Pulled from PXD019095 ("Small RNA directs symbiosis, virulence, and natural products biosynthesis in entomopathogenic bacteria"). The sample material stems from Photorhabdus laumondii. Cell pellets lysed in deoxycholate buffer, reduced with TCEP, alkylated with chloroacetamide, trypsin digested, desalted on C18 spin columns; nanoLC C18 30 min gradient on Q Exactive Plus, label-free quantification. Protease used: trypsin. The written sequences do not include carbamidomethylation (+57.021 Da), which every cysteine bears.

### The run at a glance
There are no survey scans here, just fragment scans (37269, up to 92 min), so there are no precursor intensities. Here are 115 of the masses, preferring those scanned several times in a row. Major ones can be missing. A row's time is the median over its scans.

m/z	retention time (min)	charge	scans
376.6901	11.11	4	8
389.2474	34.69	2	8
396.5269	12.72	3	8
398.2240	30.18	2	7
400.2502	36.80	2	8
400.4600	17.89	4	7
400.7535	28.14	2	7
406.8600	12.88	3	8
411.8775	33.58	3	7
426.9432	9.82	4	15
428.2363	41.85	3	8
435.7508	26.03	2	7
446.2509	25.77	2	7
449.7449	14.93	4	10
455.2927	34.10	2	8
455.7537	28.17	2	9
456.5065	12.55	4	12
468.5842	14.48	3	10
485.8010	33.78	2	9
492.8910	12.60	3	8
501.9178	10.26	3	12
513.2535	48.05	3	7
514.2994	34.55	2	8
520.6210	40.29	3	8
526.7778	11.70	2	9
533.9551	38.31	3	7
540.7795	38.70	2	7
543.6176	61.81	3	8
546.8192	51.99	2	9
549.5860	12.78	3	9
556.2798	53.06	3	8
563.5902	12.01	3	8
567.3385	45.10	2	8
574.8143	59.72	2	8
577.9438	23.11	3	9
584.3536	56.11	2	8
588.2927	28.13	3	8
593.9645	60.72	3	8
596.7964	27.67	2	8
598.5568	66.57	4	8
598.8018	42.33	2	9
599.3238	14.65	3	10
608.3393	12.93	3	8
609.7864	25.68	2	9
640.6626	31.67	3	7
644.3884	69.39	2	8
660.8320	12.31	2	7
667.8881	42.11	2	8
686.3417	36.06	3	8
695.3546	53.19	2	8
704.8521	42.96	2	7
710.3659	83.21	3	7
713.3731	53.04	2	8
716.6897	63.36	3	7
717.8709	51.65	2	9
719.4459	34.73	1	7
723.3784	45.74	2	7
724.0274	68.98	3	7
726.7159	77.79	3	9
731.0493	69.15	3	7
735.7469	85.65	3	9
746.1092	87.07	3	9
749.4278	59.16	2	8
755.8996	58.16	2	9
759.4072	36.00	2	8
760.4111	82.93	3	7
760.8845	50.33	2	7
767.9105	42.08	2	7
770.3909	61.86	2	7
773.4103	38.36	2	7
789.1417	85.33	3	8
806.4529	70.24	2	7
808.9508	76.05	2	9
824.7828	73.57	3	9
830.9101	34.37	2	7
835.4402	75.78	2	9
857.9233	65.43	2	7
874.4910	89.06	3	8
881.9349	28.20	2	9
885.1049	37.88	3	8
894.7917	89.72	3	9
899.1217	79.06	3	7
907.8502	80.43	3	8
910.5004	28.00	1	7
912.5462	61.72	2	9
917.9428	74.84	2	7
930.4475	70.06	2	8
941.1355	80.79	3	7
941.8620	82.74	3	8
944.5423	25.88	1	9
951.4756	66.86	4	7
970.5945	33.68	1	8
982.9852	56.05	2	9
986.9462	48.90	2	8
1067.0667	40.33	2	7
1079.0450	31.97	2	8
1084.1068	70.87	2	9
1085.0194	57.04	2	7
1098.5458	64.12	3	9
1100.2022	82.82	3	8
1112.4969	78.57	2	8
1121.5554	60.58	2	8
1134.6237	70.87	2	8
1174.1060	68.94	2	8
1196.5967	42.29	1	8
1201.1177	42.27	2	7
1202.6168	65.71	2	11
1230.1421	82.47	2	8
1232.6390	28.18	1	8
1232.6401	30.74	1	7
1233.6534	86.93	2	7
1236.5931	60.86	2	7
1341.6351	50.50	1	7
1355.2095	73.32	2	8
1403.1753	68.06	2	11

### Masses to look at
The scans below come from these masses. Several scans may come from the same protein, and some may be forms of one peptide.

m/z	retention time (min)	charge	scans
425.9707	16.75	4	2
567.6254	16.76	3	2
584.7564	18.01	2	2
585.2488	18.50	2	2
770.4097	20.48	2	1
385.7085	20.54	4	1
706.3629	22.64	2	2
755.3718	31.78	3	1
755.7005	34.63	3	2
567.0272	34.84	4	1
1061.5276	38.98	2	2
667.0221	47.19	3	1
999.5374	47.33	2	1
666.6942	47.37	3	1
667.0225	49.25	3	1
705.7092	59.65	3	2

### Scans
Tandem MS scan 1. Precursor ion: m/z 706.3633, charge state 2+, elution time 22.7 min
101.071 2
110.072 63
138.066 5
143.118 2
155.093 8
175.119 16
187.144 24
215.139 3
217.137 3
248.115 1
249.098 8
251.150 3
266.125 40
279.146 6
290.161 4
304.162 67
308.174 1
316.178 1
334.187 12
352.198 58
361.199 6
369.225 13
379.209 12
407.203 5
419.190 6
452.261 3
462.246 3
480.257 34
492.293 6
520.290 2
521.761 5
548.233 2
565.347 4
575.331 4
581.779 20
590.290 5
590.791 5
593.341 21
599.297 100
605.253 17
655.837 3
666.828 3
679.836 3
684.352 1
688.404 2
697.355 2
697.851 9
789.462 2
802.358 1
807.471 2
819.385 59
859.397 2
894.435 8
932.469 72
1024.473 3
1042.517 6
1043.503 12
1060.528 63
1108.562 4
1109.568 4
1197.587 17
Ion assignments:
175.119,y1
304.162,y2
419.190,y3
548.233,y4
605.253,y5
819.385,y7
932.469,y8
1060.528,y9
1197.587,y10
599.297,y10^2+
655.837,y11^2+
215.139,b2
352.198,b3
480.257,b4
593.341,b5
807.471,b7
1108.562,b10
802.358,y7-NH3
1042.517,y9-H2O
1043.503,y9-NH3
521.761,y9-H2O^2+
590.290,y10-H2O^2+
334.187,b3-H2O
462.246,b4-H2O
575.331,b5-H2O
789.462,b7-H2O
187.144,a2
452.261,a4
565.347,a5
697.355,parent-H2O^2+
697.851,parent-NH3^2+
251.150,IH internal
266.125,HQ internal
379.209,IHQ internal
492.293,IHQI internal
101.071,Imm-Q
110.072,Imm-H
590.791,y10-H2O^2+ M+1
1109.568,b10 M+1
Candidate: TIHQILTGEDER (almost certain, 99%)
Protein: Phospho-2-dehydro-3-deoxyheptonate aldolase (aroG, A0A6L9JM44)

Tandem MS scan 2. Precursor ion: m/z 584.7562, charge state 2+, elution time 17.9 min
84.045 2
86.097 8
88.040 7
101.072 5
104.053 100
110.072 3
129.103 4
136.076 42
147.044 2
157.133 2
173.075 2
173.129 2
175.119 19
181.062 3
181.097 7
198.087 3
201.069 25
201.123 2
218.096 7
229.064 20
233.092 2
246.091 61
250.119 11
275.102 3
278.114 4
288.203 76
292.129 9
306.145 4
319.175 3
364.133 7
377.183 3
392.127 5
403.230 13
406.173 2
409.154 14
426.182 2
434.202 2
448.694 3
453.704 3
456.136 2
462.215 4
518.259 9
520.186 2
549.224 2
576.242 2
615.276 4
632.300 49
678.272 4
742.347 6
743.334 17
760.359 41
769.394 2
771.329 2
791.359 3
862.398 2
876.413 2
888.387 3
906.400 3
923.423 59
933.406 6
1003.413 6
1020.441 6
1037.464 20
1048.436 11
Ion assignments:
175.119,y1
288.203,y2
403.230,y3
518.259,y4
632.300,y5
760.359,y6
923.423,y7
462.215,y7^2+
1037.464,y8
246.091,b2
409.154,b3
615.276,y5-NH3
742.347,y6-H2O
743.334,y6-NH3
906.400,y7-NH3
453.704,y7-NH3^2+
1020.441,y8-NH3
229.064,b2-NH3
392.127,b3-NH3
520.186,b4-NH3
218.096,a2
576.242,parent-NH3^2+
250.119,NY-CO internal
278.114,NY internal
292.129,YQ internal
406.173,NYQ internal
84.045,Imm-Q-NH3
86.097,Imm-L/I
88.040,Imm-D
101.072,Imm-Q
104.053,Imm-M
136.076,Imm-Y
Candidate: MNYQNDDIR (almost certain, 99%)
Protein: Phospho-2-dehydro-3-deoxyheptonate aldolase (aroG, A0A6L9JM44)

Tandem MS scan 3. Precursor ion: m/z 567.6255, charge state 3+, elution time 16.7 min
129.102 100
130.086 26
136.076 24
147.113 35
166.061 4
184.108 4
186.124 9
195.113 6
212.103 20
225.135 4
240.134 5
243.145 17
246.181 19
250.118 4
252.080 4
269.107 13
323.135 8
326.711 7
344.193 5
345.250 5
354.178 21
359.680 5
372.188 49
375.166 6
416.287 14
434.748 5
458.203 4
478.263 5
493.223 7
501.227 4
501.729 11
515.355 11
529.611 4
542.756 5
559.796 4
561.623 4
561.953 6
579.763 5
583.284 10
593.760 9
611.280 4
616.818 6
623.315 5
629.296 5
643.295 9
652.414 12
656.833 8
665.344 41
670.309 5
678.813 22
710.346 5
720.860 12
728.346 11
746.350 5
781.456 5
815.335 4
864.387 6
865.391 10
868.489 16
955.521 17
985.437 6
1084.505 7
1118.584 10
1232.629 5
Ion assignments:
147.113,y1
246.181,y2
345.250,y3
416.287,y4
515.355,y5
652.414,y6
326.711,y6^2+
781.456,y7
868.489,y8
434.748,y8^2+
955.521,y9
478.263,y9^2+
1118.584,y10
559.796,y10^2+
1232.629,y11
616.818,y11^2+
665.344,y12^2+
529.611,y14^3+
243.145,b3
372.188,b4
583.284,b6
746.350,b7
593.760,b11^2+
643.295,b12^2+
678.813,b13^2+
728.346,b14^2+
129.102,y1-H2O
130.086,y1-NH3
656.833,y12-NH3^2+
720.860,y13-H2O^2+
225.135,b3-H2O
354.178,b4-H2O
344.193,a4
561.623,parent-H2O^3+
561.953,parent-NH3^3+
184.108,PN-CO internal
186.124,GK internal
212.103,PN internal
375.166,PNY internal
136.076,Imm-Y
Candidate: GGKEPNYSSEHVAVVK (almost certain, 99%)
Protein: Phospho-2-dehydro-3-deoxyheptonate aldolase (aroG, A0A6L9JM44)

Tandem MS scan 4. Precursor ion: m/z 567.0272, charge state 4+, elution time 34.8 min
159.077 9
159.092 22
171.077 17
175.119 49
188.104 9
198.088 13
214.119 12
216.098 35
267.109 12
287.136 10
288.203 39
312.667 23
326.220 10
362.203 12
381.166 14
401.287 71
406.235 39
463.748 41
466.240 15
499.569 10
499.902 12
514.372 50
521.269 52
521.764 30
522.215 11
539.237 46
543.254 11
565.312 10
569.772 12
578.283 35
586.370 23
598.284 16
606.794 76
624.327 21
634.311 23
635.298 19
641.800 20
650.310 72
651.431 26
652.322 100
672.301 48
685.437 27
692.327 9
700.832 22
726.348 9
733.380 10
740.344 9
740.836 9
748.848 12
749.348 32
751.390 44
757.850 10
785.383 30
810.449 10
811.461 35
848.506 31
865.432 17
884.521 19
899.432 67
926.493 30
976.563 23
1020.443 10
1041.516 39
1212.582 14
Ion assignments:
175.119,y1
288.203,y2
401.287,y3
514.372,y4
651.431,y5
326.220,y5^2+
811.461,y6
406.235,y6^2+
926.493,y7
463.748,y7^2+
1041.516,y8
578.283,y9^2+
1212.582,y10
606.794,y10^2+
650.310,y11^2+
700.832,y12^2+
757.850,y13^2+
381.166,b3
539.237,b5
652.322,b6
751.390,b7
865.432,b8
569.772,y9-NH3^2+
598.284,y10-NH3^2+
641.800,y11-NH3^2+
692.327,y12-NH3^2+
748.848,y13-H2O^2+
749.348,y13-NH3^2+
634.311,b6-H2O
733.380,b7-H2O
624.327,a6
159.077,SA internal
188.104,NT-CO internal
198.088,NT-H2O internal
214.119,VN internal
216.098,NT internal
159.092,Imm-W
Candidate: WGHSAIVNTSGNN[Deamidated]DCHIILR (almost certain, 98%)
Protein: Phospho-2-dehydro-3-deoxyheptonate aldolase (aroG, A0A6L9JM44)

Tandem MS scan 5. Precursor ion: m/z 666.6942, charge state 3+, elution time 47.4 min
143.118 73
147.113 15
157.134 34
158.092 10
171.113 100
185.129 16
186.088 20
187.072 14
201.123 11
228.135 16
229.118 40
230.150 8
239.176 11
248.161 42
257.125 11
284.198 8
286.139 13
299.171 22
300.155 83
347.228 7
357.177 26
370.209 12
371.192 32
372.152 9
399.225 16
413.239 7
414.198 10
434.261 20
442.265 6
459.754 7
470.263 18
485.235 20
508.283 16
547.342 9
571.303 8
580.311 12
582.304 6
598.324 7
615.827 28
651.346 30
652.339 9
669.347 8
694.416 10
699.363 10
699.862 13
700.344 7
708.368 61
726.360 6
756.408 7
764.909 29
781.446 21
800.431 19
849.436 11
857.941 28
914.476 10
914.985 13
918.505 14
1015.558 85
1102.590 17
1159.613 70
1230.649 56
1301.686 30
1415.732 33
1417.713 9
Ion assignments:
147.113,y1
248.161,y2
347.228,y3
434.261,y4
547.342,y5
694.416,y6
781.446,y7
918.505,y8
459.754,y8^2+
1015.558,y9
508.283,y9^2+
1102.590,y10
1159.613,y11
580.311,y11^2+
1230.649,y12
615.827,y12^2+
1301.686,y13
651.346,y13^2+
1415.732,y14
708.368,y14^2+
764.909,y15^2+
800.431,y16^2+
857.941,y17^2+
914.476,y18^2+
171.113,b2
284.198,b3
399.225,b4
470.263,b5
230.150,y2-H2O
571.303,y11-H2O^2+
699.363,y14-H2O^2+
849.436,y17-NH3^2+
143.118,a2
442.265,a5
157.134,AI-CO internal
158.092,NA-CO internal
185.129,AI internal
186.088,NA internal
187.072,DA internal
201.123,LS internal
228.135,IN internal
229.118,ID internal
257.125,NAA internal
299.171,AIN internal
300.155,AID internal
370.209,AINA internal
371.192,AIDA internal
413.239,IDAI internal
414.198,DAIN internal
582.304,PHSFL internal
699.862,y14-H2O^2+ M+1
914.985,y18^2+ M+1
Candidate: VAIDAINAAGSPHSFLSVTK (almost certain, 99%)
Protein: Phospho-2-dehydro-3-deoxyheptonate aldolase (aroG, A0A6L9JM44)

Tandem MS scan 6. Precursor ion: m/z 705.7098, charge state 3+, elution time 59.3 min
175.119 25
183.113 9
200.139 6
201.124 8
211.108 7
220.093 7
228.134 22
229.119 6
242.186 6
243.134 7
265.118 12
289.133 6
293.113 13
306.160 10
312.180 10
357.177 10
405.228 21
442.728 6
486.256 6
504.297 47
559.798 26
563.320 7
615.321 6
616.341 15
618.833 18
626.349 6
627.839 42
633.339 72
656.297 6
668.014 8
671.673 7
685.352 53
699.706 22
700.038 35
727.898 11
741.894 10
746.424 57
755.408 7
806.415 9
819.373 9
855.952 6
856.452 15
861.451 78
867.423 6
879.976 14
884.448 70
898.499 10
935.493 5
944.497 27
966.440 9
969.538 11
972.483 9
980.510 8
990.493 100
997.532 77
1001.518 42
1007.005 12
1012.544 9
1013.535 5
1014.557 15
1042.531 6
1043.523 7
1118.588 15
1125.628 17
Ion assignments:
175.119,y1
306.160,y2
405.228,y3
504.297,y4
633.339,y5
746.424,y6
861.451,y7
990.493,y8
1118.588,y9
559.798,y9^2+
616.341,y10^2+
879.976,y14^2+
944.497,y15^2+
1001.518,y16^2+
668.014,y16^3+
228.134,b2
357.177,b3
755.408,b6
884.448,b7
442.728,b7^2+
997.532,b8
1125.628,b9
563.320,b9^2+
627.839,b10^2+
685.352,b11^2+
741.894,b12^2+
806.415,b13^2+
855.952,b14^2+
289.133,y2-NH3
972.483,y8-H2O
935.493,y15-H2O^2+
211.108,b2-NH3
867.423,b7-NH3
980.510,b8-NH3
618.833,b10-H2O^2+
200.139,a2
856.452,a7
969.538,a8
699.706,parent-H2O^3+
700.038,parent-NH3^3+
201.124,DL-CO internal
229.119,DL internal
242.186,LK internal
243.134,EL internal
486.256,LKED internal
Candidate: LNELREELKEDLEVVMR (almost certain, 99%)
Protein: Phospho-2-dehydro-3-deoxyheptonate aldolase (aroG, A0A6L9JM44)

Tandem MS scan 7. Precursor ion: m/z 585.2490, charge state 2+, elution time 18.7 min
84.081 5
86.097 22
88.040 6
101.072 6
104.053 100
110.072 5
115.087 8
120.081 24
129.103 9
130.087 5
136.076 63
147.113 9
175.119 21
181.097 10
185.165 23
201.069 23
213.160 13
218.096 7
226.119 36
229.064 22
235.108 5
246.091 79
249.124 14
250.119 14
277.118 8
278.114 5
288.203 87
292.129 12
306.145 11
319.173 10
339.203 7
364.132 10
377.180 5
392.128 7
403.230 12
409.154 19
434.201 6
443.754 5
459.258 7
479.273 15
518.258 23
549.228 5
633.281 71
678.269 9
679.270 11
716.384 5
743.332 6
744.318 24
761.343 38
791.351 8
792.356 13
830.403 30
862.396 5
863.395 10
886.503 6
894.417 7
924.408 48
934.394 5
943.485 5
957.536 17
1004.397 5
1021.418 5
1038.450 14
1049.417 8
Against scan 2, this peptide measures about 0.99 Da heavier. Recurring here: that scan's b2, b3, y1, y2, y3 and y4. Shifted by that mass: that scan's y5 to 633.281, y6 to 761.343, y7 to 924.408, y8 to 1038.450.
Ion assignments:
175.119,y1
288.203,y2
403.230,y3
518.258,y4
633.281,y5
761.343,y6
924.408,y7
1038.450,y8
246.091,b2
409.154,b3
743.332,y6-H2O
744.318,y6-NH3
1021.418,y8-NH3
229.064,b2-NH3
392.128,b3-NH3
218.096,a2
250.119,NY-CO internal
278.114,NY internal
292.129,YQ internal
86.097,Imm-L/I
88.040,Imm-D
101.072,Imm-Q
104.053,Imm-M
136.076,Imm-Y
Candidate: MNYQN[Deamidated]DDIR (highly likely, 90%)
Protein: Phospho-2-dehydro-3-deoxyheptonate aldolase (aroG, A0A6L9JM44)

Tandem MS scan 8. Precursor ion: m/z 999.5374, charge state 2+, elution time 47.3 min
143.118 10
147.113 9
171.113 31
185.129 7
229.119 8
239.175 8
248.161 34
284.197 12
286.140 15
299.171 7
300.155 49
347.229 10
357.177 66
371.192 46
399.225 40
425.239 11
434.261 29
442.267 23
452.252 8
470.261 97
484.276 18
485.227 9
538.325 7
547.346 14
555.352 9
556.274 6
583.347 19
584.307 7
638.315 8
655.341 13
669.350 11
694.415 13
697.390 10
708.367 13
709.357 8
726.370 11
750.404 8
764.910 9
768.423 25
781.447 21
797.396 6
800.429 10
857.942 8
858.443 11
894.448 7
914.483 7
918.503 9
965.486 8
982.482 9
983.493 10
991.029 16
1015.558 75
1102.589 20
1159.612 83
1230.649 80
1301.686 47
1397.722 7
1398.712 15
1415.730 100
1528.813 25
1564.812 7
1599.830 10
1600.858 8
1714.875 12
The same neutral mass as scan 5, in a different charge state and at about the same time. The peaks in common include scan 5's y12, y13, y14, y14^2+, y15^2+, y16^2+, y17^2+ and y18^2+.
Ion assignments:
147.113,y1
248.161,y2
347.229,y3
434.261,y4
547.346,y5
694.415,y6
781.447,y7
918.503,y8
1015.558,y9
1102.589,y10
1159.612,y11
1230.649,y12
1301.686,y13
1415.730,y14
708.367,y14^2+
1528.813,y15
764.910,y15^2+
800.429,y16^2+
1714.875,y17
857.942,y17^2+
914.483,y18^2+
171.113,b2
284.197,b3
399.225,b4
470.261,b5
583.347,b6
697.390,b7
768.423,b8
726.370,b15^2+
1564.812,b16
1397.722,y14-H2O
1398.712,y14-NH3
452.252,b5-H2O
143.118,a2
442.267,a5
555.352,a6
991.029,parent-NH3^2+
185.129,AI internal
229.119,ID internal
299.171,AIN internal
300.155,AID internal
371.192,AIDA internal
858.443,y17^2+ M+1
Candidate: VAIDAINAAGSPHSFLSVTK (almost certain, 99%)
Protein: Phospho-2-dehydro-3-deoxyheptonate aldolase (aroG, A0A6L9JM44)

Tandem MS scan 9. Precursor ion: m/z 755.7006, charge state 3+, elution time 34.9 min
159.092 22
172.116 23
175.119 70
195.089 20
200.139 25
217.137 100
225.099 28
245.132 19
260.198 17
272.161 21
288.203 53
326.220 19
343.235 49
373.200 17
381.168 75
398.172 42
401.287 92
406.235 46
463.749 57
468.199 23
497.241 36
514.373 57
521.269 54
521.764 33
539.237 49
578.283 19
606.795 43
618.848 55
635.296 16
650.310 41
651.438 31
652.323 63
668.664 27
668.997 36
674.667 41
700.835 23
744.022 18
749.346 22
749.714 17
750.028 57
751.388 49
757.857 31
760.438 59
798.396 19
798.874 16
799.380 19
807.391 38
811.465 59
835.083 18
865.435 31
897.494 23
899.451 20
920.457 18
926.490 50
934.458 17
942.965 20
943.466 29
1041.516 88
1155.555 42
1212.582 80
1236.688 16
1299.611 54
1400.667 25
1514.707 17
Same neutral mass as scan 4, in a different charge state and at about the same time. Recurring here: scan 4's y7^2+, y8, y9^2+, y10, y10^2+, y11^2+, y12^2+ and y13^2+.
Ion assignments:
175.119,y1
288.203,y2
401.287,y3
514.373,y4
651.438,y5
326.220,y5^2+
811.465,y6
406.235,y6^2+
926.490,y7
463.749,y7^2+
1041.516,y8
1155.555,y9
578.283,y9^2+
1212.582,y10
606.795,y10^2+
1299.611,y11
650.310,y11^2+
1400.667,y12
700.835,y12^2+
1514.707,y13
757.857,y13^2+
807.391,y14^2+
899.451,y16^2+
942.965,y17^2+
674.667,y18^3+
381.168,b3
468.199,b4
539.237,b5
652.323,b6
751.388,b7
865.435,b8
749.346,y13-NH3^2+
798.874,y14-NH3^2+
934.458,y17-NH3^2+
750.028,parent-NH3^3+
195.089,GH internal
225.099,HS internal
272.161,SAI internal
159.092,Imm-W
799.380,y14-NH3^2+ M+1
943.466,y17^2+ M+1
Candidate: WGHSAIVNTSGNN[Deamidated]DCHIILR (almost certain, 98%)
Protein: Phospho-2-dehydro-3-deoxyheptonate aldolase (aroG, A0A6L9JM44)

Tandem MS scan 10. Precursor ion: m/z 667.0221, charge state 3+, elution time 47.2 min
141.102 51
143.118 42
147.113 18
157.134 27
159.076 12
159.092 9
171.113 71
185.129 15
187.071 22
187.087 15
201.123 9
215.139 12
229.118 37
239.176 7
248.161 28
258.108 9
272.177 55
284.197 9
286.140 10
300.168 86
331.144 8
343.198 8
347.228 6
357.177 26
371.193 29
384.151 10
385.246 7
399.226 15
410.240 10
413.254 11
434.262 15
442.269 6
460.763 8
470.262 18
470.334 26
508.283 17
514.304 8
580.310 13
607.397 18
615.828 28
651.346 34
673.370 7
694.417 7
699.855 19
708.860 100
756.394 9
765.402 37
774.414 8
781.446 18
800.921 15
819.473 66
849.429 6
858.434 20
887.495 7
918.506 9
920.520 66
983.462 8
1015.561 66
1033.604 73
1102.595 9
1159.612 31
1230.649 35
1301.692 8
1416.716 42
Against scan 5, the neutral mass is about 0.98 Da heavier. The peaks in common include scan 5's y9^2+, y10, y11, y11^2+, y12, y12^2+, y13 and y13^2+. Shifted by that mass, divided by the ion's charge: scan 5's y14 to 1416.716, y14^2+ to 708.860, y15^2+ to 765.402, y16^2+ to 800.921, y17^2+ to 858.434.
Ion assignments:
147.113,y1
248.161,y2
347.228,y3
434.262,y4
694.417,y6
781.446,y7
918.506,y8
1015.561,y9
508.283,y9^2+
1102.595,y10
1159.612,y11
580.310,y11^2+
1230.649,y12
615.828,y12^2+
1301.692,y13
651.346,y13^2+
1416.716,y14
708.860,y14^2+
765.402,y15^2+
800.921,y16^2+
858.434,y17^2+
171.113,b2
284.197,b3
399.226,b4
470.262,b5
699.855,y14-H2O^2+
756.394,y15-H2O^2+
849.429,y17-H2O^2+
143.118,a2
442.269,a5
157.134,AI-CO internal
159.076,DA-CO internal
185.129,AI internal
187.071,DA internal
201.123,LS internal
229.118,ID internal
258.108,N[Deamidated]AA internal
371.193,AIDA internal
Candidate: VAIDAIN[Deamidated]AAGSPHSFLSVTK (almost certain, 99%)
Protein: Phospho-2-dehydro-3-deoxyheptonate aldolase (aroG, A0A6L9JM44)

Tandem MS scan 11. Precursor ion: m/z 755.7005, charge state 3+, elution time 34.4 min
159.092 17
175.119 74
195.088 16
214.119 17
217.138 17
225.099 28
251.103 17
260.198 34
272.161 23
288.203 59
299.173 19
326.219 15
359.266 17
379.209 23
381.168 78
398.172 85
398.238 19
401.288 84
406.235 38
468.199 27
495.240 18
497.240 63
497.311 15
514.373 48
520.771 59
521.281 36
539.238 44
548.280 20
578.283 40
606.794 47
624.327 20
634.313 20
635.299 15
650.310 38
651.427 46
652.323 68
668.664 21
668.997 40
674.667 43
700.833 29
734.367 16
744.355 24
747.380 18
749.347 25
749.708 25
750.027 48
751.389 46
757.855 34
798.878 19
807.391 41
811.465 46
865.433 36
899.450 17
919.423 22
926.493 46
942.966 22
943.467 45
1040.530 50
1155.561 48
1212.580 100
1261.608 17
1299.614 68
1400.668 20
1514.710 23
Same neutral mass as scan 4, in a different charge state and at about the same time. A modification may sit on another residue here, which would move the fragments between the two sites. The peaks in common include scan 4's y6^2+, y7, y9^2+, y10, y10^2+, y11^2+, y12^2+ and y13^2+.
Ion assignments:
175.119,y1
288.203,y2
401.288,y3
514.373,y4
651.427,y5
326.219,y5^2+
811.465,y6
406.235,y6^2+
926.493,y7
1040.530,y8
520.771,y8^2+
1155.561,y9
578.283,y9^2+
1212.580,y10
606.794,y10^2+
1299.614,y11
650.310,y11^2+
1400.668,y12
700.833,y12^2+
1514.710,y13
757.855,y13^2+
807.391,y14^2+
899.450,y16^2+
942.966,y17^2+
674.667,y18^3+
381.168,b3
468.199,b4
539.238,b5
652.323,b6
751.389,b7
865.433,b8
749.347,y13-NH3^2+
798.878,y14-NH3^2+
634.313,b6-H2O
624.327,a6
750.027,parent-NH3^3+
195.088,GH internal
214.119,VN internal
225.099,HS internal
272.161,SAI internal
398.238,AIVN internal
159.092,Imm-W
521.281,y8^2+ M+1
943.467,y17^2+ M+1
Candidate: WGHSAIVNTSGN[Deamidated]NDCHIILR (highly likely, 90%); or WGHSAIVNTSGNN[Deamidated]DCHIILR (less likely, 5%)
The site of the modification is ambiguous.
Protein: Phospho-2-dehydro-3-deoxyheptonate aldolase (aroG, A0A6L9JM44)

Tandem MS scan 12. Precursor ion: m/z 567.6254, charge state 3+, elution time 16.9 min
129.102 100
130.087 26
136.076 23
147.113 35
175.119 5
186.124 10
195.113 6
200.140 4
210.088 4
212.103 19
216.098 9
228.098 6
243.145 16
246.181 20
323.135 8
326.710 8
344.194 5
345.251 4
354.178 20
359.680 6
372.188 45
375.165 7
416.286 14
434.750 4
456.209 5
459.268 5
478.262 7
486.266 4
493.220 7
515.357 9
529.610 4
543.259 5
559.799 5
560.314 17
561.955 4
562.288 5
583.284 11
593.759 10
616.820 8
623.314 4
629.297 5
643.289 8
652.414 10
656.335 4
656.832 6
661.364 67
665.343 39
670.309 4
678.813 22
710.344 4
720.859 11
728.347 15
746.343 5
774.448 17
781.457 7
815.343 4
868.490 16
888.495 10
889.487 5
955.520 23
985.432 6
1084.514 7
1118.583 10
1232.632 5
The same precursor as scan 3 and at about the same time. The peaks in common include that scan's y9, y9^2+, y10, y10^2+, y11, y11^2+, y12^2+ and y14^3+.
Ion assignments:
147.113,y1
246.181,y2
345.251,y3
416.286,y4
515.357,y5
652.414,y6
326.710,y6^2+
781.457,y7
868.490,y8
434.750,y8^2+
955.520,y9
478.262,y9^2+
1118.583,y10
559.799,y10^2+
1232.632,y11
616.820,y11^2+
665.343,y12^2+
529.610,y14^3+
243.145,b3
372.188,b4
583.284,b6
746.343,b7
593.759,b11^2+
643.289,b12^2+
678.813,b13^2+
728.347,b14^2+
129.102,y1-H2O
130.087,y1-NH3
656.335,y12-H2O^2+
656.832,y12-NH3^2+
720.859,y13-H2O^2+
354.178,b4-H2O
344.194,a4
561.955,parent-NH3^3+
186.124,GK internal
212.103,PN internal
375.165,PNY internal
136.076,Imm-Y
562.288,parent-NH3^3+ M+1
Candidate: GGKEPNYSSEHVAVVK (almost certain, 99%)
Protein: Phospho-2-dehydro-3-deoxyheptonate aldolase (aroG, A0A6L9JM44)

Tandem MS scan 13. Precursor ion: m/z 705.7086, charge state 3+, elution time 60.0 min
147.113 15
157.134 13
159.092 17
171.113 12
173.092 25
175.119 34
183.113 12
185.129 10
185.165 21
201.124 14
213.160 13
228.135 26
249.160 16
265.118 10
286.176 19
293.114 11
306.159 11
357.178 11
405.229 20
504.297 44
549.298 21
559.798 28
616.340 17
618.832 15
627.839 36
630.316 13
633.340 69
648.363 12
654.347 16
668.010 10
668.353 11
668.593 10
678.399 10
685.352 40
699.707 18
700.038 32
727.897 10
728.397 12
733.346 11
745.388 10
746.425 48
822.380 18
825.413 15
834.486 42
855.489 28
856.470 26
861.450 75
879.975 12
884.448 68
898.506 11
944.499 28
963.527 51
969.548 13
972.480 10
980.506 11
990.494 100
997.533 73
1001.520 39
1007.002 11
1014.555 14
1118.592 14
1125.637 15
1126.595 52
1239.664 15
The same precursor as scan 6. Shared peaks include that scan's y8, y9, y9^2+, y10^2+, y14^2+, y15^2+, y16^2+ and y16^3+.
Ion assignments:
175.119,y1
306.159,y2
405.229,y3
504.297,y4
633.340,y5
746.425,y6
861.450,y7
990.494,y8
1118.592,y9
559.798,y9^2+
616.340,y10^2+
745.388,y12^2+
879.975,y14^2+
944.499,y15^2+
1001.520,y16^2+
668.010,y16^3+
228.135,b2
357.178,b3
884.448,b7
997.533,b8
1125.637,b9
627.839,b10^2+
685.352,b11^2+
972.480,y8-H2O
980.506,b8-NH3
618.832,b10-H2O^2+
969.548,a8
699.707,parent-H2O^3+
700.038,parent-NH3^3+
668.353,y16^3+ M+1
Candidate: LNELREELKEDLEVVMR (almost certain, 99%)
Protein: Phospho-2-dehydro-3-deoxyheptonate aldolase (aroG, A0A6L9JM44)

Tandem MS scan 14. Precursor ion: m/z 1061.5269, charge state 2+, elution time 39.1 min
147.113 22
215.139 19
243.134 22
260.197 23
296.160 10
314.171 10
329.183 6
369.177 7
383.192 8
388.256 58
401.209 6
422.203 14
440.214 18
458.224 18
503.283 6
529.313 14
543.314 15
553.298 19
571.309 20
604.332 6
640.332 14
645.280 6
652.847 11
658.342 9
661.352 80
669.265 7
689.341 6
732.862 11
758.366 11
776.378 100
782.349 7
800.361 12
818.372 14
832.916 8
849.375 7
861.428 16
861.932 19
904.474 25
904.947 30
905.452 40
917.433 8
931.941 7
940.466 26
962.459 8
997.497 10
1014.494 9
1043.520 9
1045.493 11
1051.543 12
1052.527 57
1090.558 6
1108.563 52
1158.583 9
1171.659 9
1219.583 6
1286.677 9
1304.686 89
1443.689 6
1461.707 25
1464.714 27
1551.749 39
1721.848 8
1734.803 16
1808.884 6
Ion assignments:
147.113,y1
260.197,y2
388.256,y4
503.283,y5
604.332,y6
661.352,y7
776.378,y8
904.474,y9
1051.543,y10
1108.563,y11
1304.686,y13
652.847,y13^2+
1464.714,y14
732.862,y14^2+
1551.749,y15
832.916,y16^2+
1721.848,y17
861.428,y17^2+
1808.884,y18
904.947,y18^2+
940.466,y19^2+
243.134,b2
314.171,b3
458.224,b5
571.309,b6
658.342,b7
818.372,b8
1014.494,b10
1461.707,b14
1734.803,b17
931.941,b19^2+
758.366,y8-H2O
1090.558,y11-H2O
1286.677,y13-H2O
296.160,b3-H2O
383.192,b4-H2O
440.214,b5-H2O
553.298,b6-H2O
640.332,b7-H2O
800.361,b8-H2O
1443.689,b14-H2O
215.139,a2
543.314,a6
1052.527,parent-H2O^2+
329.183,LASG internal
529.313,PVGFK internal
861.932,y17^2+ M+1
905.452,y18^2+ M+1
Candidate: ELASGLSCPVGFKN[Deamidated]GTDGAIK (almost certain, 99%)
Protein: Phospho-2-dehydro-3-deoxyheptonate aldolase (aroG, A0A6L9JM44)

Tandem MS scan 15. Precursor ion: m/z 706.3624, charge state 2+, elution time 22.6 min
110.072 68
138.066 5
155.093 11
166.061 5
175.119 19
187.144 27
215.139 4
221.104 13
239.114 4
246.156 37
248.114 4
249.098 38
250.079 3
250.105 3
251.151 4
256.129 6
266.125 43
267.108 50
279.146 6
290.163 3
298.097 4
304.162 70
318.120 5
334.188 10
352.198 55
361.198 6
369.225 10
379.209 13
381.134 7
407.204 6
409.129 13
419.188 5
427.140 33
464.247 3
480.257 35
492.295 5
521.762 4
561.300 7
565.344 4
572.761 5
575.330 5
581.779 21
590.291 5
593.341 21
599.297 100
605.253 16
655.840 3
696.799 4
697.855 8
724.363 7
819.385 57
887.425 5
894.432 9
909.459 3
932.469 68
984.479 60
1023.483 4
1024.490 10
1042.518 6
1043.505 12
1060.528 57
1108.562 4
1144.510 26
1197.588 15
The same precursor as scan 1 and at about the same time. Recurring here: that scan's y3, y5, y7, y8, y9, y10, y10^2+ and y11^2+.
Ion assignments:
175.119,y1
304.162,y2
419.188,y3
605.253,y5
819.385,y7
932.469,y8
1060.528,y9
1197.588,y10
599.297,y10^2+
655.840,y11^2+
215.139,b2
352.198,b3
480.257,b4
593.341,b5
1108.562,b10
1042.518,y9-H2O
1043.505,y9-NH3
521.762,y9-H2O^2+
590.291,y10-H2O^2+
334.188,b3-H2O
575.330,b5-H2O
187.144,a2
565.344,a5
697.855,parent-NH3^2+
251.151,IH internal
266.125,HQ internal
379.209,IHQ internal
492.295,IHQI internal
110.072,Imm-H
Candidate: TIHQILTGEDER (almost certain, 99%)
Protein: Phospho-2-dehydro-3-deoxyheptonate aldolase (aroG, A0A6L9JM44)

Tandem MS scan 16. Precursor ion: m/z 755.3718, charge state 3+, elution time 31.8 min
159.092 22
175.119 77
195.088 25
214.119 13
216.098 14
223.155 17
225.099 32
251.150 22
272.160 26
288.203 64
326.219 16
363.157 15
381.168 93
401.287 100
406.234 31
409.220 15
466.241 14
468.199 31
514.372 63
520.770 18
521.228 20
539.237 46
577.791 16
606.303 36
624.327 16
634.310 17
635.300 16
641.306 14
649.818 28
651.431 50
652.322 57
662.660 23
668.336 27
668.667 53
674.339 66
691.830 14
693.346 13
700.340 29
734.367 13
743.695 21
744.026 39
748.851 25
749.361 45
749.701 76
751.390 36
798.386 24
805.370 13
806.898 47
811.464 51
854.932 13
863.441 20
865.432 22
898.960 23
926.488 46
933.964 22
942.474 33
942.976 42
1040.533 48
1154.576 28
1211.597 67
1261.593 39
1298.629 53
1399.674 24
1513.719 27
Compared with scan 11, this peptide measures about 0.99 Da lighter. Recurring here: that scan's y4, y5, y5^2+, y6, y6^2+, y7, y8 and y8^2+. Shifted by that mass, divided by the ion's charge: scan 11's y9 to 1154.576, y9^2+ to 577.791, y10 to 1211.597, y10^2+ to 606.303, y11 to 1298.629.
Ion assignments:
175.119,y1
288.203,y2
401.287,y3
514.372,y4
651.431,y5
326.219,y5^2+
811.464,y6
406.234,y6^2+
926.488,y7
1040.533,y8
520.770,y8^2+
1154.576,y9
577.791,y9^2+
1211.597,y10
606.303,y10^2+
1298.629,y11
649.818,y11^2+
1399.674,y12
700.340,y12^2+
1513.719,y13
806.898,y14^2+
863.441,y15^2+
898.960,y16^2+
942.474,y17^2+
674.339,y18^3+
693.346,y19^3+
381.168,b3
468.199,b4
539.237,b5
652.322,b6
751.390,b7
865.432,b8
641.306,y11-NH3^2+
691.830,y12-NH3^2+
748.851,y13-NH3^2+
798.386,y14-NH3^2+
854.932,y15-NH3^2+
933.964,y17-NH3^2+
363.157,b3-H2O
521.228,b5-H2O
634.310,b6-H2O
624.327,a6
749.361,parent-H2O^3+
749.701,parent-NH3^3+
195.088,GH internal
214.119,VN internal
216.098,NT internal
223.155,HI-CO internal
225.099,HS internal
251.150,HI internal
272.160,SAI internal
409.220,HSAI internal
159.092,Imm-W
942.976,y17^2+ M+1
Candidate: WGHSAIVNTSGNNDCHIILR (almost certain, 98%)
Protein: Phospho-2-dehydro-3-deoxyheptonate aldolase (aroG, A0A6L9JM44)

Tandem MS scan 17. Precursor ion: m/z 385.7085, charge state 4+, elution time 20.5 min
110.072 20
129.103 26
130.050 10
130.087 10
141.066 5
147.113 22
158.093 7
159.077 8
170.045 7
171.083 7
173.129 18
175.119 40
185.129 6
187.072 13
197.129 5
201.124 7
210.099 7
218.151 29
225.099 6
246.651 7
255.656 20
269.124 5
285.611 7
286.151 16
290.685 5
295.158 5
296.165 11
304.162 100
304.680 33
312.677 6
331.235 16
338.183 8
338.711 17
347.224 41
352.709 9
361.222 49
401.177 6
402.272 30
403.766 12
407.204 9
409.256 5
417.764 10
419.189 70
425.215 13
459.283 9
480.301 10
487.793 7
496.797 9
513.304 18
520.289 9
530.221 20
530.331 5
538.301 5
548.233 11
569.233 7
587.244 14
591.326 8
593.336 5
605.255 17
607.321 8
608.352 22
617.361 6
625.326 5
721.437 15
Relative to scan 1, the neutral mass is about 128.09 Da heavier. Shared peaks include that scan's y1, y2, y3, y4 and y5. Moved by the same mass: scan 1's b4 to 608.352 (b5 here), b5 to 721.437 (b6 here).
Ion assignments:
175.119,y1
304.162,y2
419.189,y3
210.099,y3^2+
548.233,y4
605.255,y5
608.352,b5
304.680,b5^2+
721.437,b6
361.222,b6^2+
417.764,b7^2+
496.797,b9^2+
158.093,y1-NH3
286.151,y2-H2O
401.177,y3-H2O
530.221,y4-H2O
587.244,y5-H2O
591.326,b5-NH3
296.165,b5-NH3^2+
352.709,b6-NH3^2+
459.283,b8-H2O^2+
487.793,b9-H2O^2+
141.066,TG-H2O internal
159.077,TG internal
187.072,GE internal
110.072,Imm-H
Candidate: KTIHQILTGEDER (almost certain, 99%)
Protein: Phospho-2-dehydro-3-deoxyheptonate aldolase (aroG, A0A6L9JM44)

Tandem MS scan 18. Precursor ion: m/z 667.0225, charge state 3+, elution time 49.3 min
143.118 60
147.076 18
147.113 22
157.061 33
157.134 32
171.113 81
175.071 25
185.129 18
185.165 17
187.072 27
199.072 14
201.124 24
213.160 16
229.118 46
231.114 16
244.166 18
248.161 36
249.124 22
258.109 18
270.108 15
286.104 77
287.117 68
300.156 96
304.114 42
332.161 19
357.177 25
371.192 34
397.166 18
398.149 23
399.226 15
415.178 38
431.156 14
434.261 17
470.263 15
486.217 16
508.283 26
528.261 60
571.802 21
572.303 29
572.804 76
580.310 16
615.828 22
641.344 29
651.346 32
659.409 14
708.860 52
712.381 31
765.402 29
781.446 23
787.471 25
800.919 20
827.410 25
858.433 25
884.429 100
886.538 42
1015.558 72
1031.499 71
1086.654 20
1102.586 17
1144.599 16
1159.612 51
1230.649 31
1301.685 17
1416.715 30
The same precursor as scan 10, but 2 min later. Recurring here: scan 10's y12^2+, y13, y13^2+, y14, y14^2+, y15^2+, y16^2+ and y17^2+.
Ion assignments:
147.113,y1
248.161,y2
434.261,y4
781.446,y7
1015.558,y9
508.283,y9^2+
1102.586,y10
1159.612,y11
580.310,y11^2+
1230.649,y12
615.828,y12^2+
1301.685,y13
651.346,y13^2+
1416.715,y14
708.860,y14^2+
765.402,y15^2+
800.919,y16^2+
858.433,y17^2+
171.113,b2
399.226,b4
470.263,b5
143.118,a2
258.109,N[Deamidated]AA internal
300.156,AID internal
371.192,AIDA internal
415.178,DAIN[Deamidated] internal
Candidate: VAIDAIN[Deamidated]AAGSPHSFLSVTK (almost certain, 99%)
Protein: Phospho-2-dehydro-3-deoxyheptonate aldolase (aroG, A0A6L9JM44)

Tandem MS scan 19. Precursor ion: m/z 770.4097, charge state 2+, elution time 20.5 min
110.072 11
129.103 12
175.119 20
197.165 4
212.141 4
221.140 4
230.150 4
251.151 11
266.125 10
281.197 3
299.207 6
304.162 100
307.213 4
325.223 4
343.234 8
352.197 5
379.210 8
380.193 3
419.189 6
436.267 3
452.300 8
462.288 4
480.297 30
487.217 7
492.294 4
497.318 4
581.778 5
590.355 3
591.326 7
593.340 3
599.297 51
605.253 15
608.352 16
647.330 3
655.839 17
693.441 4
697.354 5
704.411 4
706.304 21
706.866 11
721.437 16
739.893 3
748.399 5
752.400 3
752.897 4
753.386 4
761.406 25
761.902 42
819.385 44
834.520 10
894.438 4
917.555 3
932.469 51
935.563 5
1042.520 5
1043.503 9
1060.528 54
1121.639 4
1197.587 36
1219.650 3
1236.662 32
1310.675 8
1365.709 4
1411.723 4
Same neutral mass as scan 17, at another charge and at about the same time. Recurring here: that scan's b5, b6, y1, y2, y3 and y5.
Ion assignments:
175.119,y1
304.162,y2
419.189,y3
605.253,y5
706.304,y6
819.385,y7
932.469,y8
1060.528,y9
1197.587,y10
599.297,y10^2+
1310.675,y11
655.839,y11^2+
1411.723,y12
230.150,b2
343.234,b3
480.297,b4
608.352,b5
721.437,b6
834.520,b7
935.563,b8
1121.639,b10
1236.662,b11
1365.709,b12
1042.520,y9-H2O
1043.503,y9-NH3
647.330,y11-NH3^2+
697.354,y12-H2O^2+
212.141,b2-H2O
325.223,b3-H2O
462.288,b4-H2O
591.326,b5-NH3
704.411,b6-NH3
917.555,b8-H2O
452.300,a4
693.441,a6
761.406,parent-H2O^2+
761.902,parent-NH3^2+
251.151,IH internal
266.125,HQ internal
352.197,TIH internal
379.210,IHQ internal
492.294,IHQI internal
110.072,Imm-H
Candidate: KTIHQILTGEDER (almost certain, 99%)
Protein: Phospho-2-dehydro-3-deoxyheptonate aldolase (aroG, A0A6L9JM44)

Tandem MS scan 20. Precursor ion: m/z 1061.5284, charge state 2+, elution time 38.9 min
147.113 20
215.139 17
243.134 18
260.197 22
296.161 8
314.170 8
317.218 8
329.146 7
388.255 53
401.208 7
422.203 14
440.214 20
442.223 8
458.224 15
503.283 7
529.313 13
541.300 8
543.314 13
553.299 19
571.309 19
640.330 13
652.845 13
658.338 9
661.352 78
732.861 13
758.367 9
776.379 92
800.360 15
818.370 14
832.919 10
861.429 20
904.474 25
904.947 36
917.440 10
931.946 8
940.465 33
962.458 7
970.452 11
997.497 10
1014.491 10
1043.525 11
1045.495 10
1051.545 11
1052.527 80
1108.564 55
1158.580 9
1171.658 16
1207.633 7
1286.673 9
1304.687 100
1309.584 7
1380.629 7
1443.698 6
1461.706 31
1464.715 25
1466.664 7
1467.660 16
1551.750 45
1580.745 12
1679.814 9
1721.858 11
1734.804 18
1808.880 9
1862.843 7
Same precursor as scan 14 and at about the same time. Recurring here: scan 14's y14^2+, y15, y16^2+, y17, y17^2+, y18, y18^2+ and y19^2+.
Ion assignments:
147.113,y1
260.197,y2
388.255,y4
503.283,y5
661.352,y7
776.379,y8
904.474,y9
1051.545,y10
1108.564,y11
1207.633,y12
1304.687,y13
652.845,y13^2+
1464.715,y14
732.861,y14^2+
1551.750,y15
832.919,y16^2+
1721.858,y17
861.429,y17^2+
1808.880,y18
904.947,y18^2+
940.465,y19^2+
243.134,b2
314.170,b3
458.224,b5
571.309,b6
658.338,b7
818.370,b8
1014.491,b10
1461.706,b14
1734.804,b17
758.367,y8-H2O
1286.673,y13-H2O
296.161,b3-H2O
440.214,b5-H2O
553.299,b6-H2O
640.330,b7-H2O
800.360,b8-H2O
1443.698,b14-H2O
215.139,a2
543.314,a6
1052.527,parent-H2O^2+
529.313,PVGFK internal
Candidate: ELASGLSCPVGFKN[Deamidated]GTDGAIK (almost certain, 99%)
Protein: Phospho-2-dehydro-3-deoxyheptonate aldolase (aroG, A0A6L9JM44)

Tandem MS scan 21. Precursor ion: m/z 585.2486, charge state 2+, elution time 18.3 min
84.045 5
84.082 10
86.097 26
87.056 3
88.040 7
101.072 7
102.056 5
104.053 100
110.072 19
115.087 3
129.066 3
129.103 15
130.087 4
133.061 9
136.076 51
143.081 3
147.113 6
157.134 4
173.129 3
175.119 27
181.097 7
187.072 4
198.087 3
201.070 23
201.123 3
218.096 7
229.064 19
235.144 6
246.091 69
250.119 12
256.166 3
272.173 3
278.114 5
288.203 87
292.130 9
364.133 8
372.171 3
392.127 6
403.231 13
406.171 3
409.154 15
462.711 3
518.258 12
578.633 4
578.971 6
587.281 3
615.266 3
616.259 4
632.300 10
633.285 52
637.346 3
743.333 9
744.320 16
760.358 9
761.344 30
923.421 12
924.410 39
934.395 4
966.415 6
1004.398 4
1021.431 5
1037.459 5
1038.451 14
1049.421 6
The same precursor as scan 7 and at about the same time. Shared peaks include that scan's y1, y2, y3, y4, y5, y6, y7 and y8.
Ion assignments:
175.119,y1
288.203,y2
403.231,y3
518.258,y4
633.285,y5
761.344,y6
924.410,y7
462.711,y7^2+
1038.451,y8
246.091,b2
409.154,b3
616.259,y5-NH3
743.333,y6-H2O
744.320,y6-NH3
372.171,y6-H2O^2+
1021.431,y8-NH3
229.064,b2-NH3
392.127,b3-NH3
218.096,a2
250.119,NY-CO internal
278.114,NY internal
292.130,YQ internal
406.171,NYQ internal
84.045,Imm-Q-NH3
86.097,Imm-L/I
87.056,Imm-N
88.040,Imm-D
101.072,Imm-Q
104.053,Imm-M
136.076,Imm-Y
Candidate: MNYQN[Deamidated]DDIR (highly likely, 90%)
Protein: Phospho-2-dehydro-3-deoxyheptonate aldolase (aroG, A0A6L9JM44)

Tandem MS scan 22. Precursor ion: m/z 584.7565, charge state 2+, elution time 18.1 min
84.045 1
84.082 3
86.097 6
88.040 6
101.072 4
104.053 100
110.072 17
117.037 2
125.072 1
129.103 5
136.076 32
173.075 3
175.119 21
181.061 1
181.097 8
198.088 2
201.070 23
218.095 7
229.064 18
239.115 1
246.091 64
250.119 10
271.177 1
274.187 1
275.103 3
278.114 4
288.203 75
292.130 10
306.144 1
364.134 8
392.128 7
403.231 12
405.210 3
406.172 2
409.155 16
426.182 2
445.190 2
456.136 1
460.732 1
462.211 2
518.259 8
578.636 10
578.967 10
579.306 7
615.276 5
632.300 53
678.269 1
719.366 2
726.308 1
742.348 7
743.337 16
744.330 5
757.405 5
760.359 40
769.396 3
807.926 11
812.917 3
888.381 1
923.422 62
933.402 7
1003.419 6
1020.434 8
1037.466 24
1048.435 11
The same precursor as scan 2 and at about the same time. The peaks in common include scan 2's y2, y3, y4, y5, y6, y7, y7^2+ and y8.
Ion assignments:
175.119,y1
288.203,y2
403.231,y3
518.259,y4
632.300,y5
760.359,y6
923.422,y7
462.211,y7^2+
1037.466,y8
246.091,b2
409.155,b3
271.177,y2-NH3
615.276,y5-NH3
742.348,y6-H2O
743.337,y6-NH3
1020.434,y8-NH3
229.064,b2-NH3
392.128,b3-NH3
218.095,a2
250.119,NY-CO internal
278.114,NY internal
292.130,YQ internal
406.172,NYQ internal
84.045,Imm-Q-NH3
86.097,Imm-L/I
88.040,Imm-D
101.072,Imm-Q
104.053,Imm-M
136.076,Imm-Y
744.330,y6-NH3 M+1
Candidate: MNYQNDDIR (almost certain, 99%)
Protein: Phospho-2-dehydro-3-deoxyheptonate aldolase (aroG, A0A6L9JM44)

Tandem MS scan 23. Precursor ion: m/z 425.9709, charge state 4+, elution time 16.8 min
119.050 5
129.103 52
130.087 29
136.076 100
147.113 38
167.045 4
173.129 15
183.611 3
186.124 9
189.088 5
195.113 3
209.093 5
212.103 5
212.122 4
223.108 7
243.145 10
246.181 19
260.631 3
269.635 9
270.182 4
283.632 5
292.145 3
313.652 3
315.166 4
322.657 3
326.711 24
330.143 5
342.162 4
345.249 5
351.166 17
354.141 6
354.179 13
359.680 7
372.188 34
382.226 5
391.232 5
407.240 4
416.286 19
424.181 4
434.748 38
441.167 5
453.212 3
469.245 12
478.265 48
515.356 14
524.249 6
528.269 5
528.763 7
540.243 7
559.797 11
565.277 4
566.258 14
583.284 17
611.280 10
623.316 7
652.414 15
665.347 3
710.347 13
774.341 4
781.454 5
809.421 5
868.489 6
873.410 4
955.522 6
Same neutral mass as scan 12, in a different charge state and at about the same time. Recurring here: that scan's y6^2+, y7, y8, y8^2+, y9, y9^2+, y10^2+ and y12^2+.
Ion assignments:
147.113,y1
246.181,y2
345.249,y3
173.129,y3^2+
416.286,y4
515.356,y5
652.414,y6
326.711,y6^2+
781.454,y7
391.232,y7^2+
868.489,y8
434.748,y8^2+
955.522,y9
478.265,y9^2+
559.797,y10^2+
665.347,y12^2+
243.145,b3
372.188,b4
469.245,b5
583.284,b6
292.145,b6^2+
129.103,y1-H2O
130.087,y1-NH3
382.226,y7-H2O^2+
354.179,b4-H2O
565.277,b6-H2O
566.258,b6-NH3
283.632,b6-NH3^2+
186.124,GK internal
212.103,PN internal
270.182,VAV internal
315.166,GKE internal
354.141,SEH internal
407.240,HVAV internal
441.167,SSEH internal
453.212,SEHV internal
136.076,Imm-Y
Candidate: GGKEPNYSSEHVAVVK (almost certain, 99%)
Protein: Phospho-2-dehydro-3-deoxyheptonate aldolase (aroG, A0A6L9JM44)

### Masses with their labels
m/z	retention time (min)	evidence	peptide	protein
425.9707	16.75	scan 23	GGKEPNYSSEHVAVVK	aroG
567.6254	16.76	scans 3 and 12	GGKEPNYSSEHVAVVK	aroG
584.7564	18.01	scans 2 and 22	MNYQNDDIR	aroG
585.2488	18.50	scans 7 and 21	MNYQN[Deamidated]DDIR	aroG
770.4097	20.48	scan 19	KTIHQILTGEDER	aroG
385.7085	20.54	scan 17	KTIHQILTGEDER	aroG
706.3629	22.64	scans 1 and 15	TIHQILTGEDER	aroG
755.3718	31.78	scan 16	WGHSAIVNTSGNNDCHIILR	aroG
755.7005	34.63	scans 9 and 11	WGHSAIVNTSGNN[Deamidated]DCHIILR	aroG
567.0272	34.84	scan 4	WGHSAIVNTSGNN[Deamidated]DCHIILR	aroG
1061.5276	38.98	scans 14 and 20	ELASGLSCPVGFKN[Deamidated]GTDGAIK	aroG
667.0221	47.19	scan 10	VAIDAIN[Deamidated]AAGSPHSFLSVTK	aroG
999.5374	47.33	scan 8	VAIDAINAAGSPHSFLSVTK	aroG
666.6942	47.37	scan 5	VAIDAINAAGSPHSFLSVTK	aroG
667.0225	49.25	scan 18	VAIDAIN[Deamidated]AAGSPHSFLSVTK	aroG
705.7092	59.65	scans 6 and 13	LNELREELKEDLEVVMR	aroG

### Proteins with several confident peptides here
- Scans 1, 2, 3, 4, 5, 6, 7, 8, 9, 10, 11, 12, 13, 14, 15, 16, 17, 18, 19, 20, 21, 22 and 23: 8 peptides of Phospho-2-dehydro-3-deoxyheptonate aldolase (aroG, A0A6L9JM44). These scans cover residues 1-9, 41-53, 76-92 and 174-250 of its 350 residues.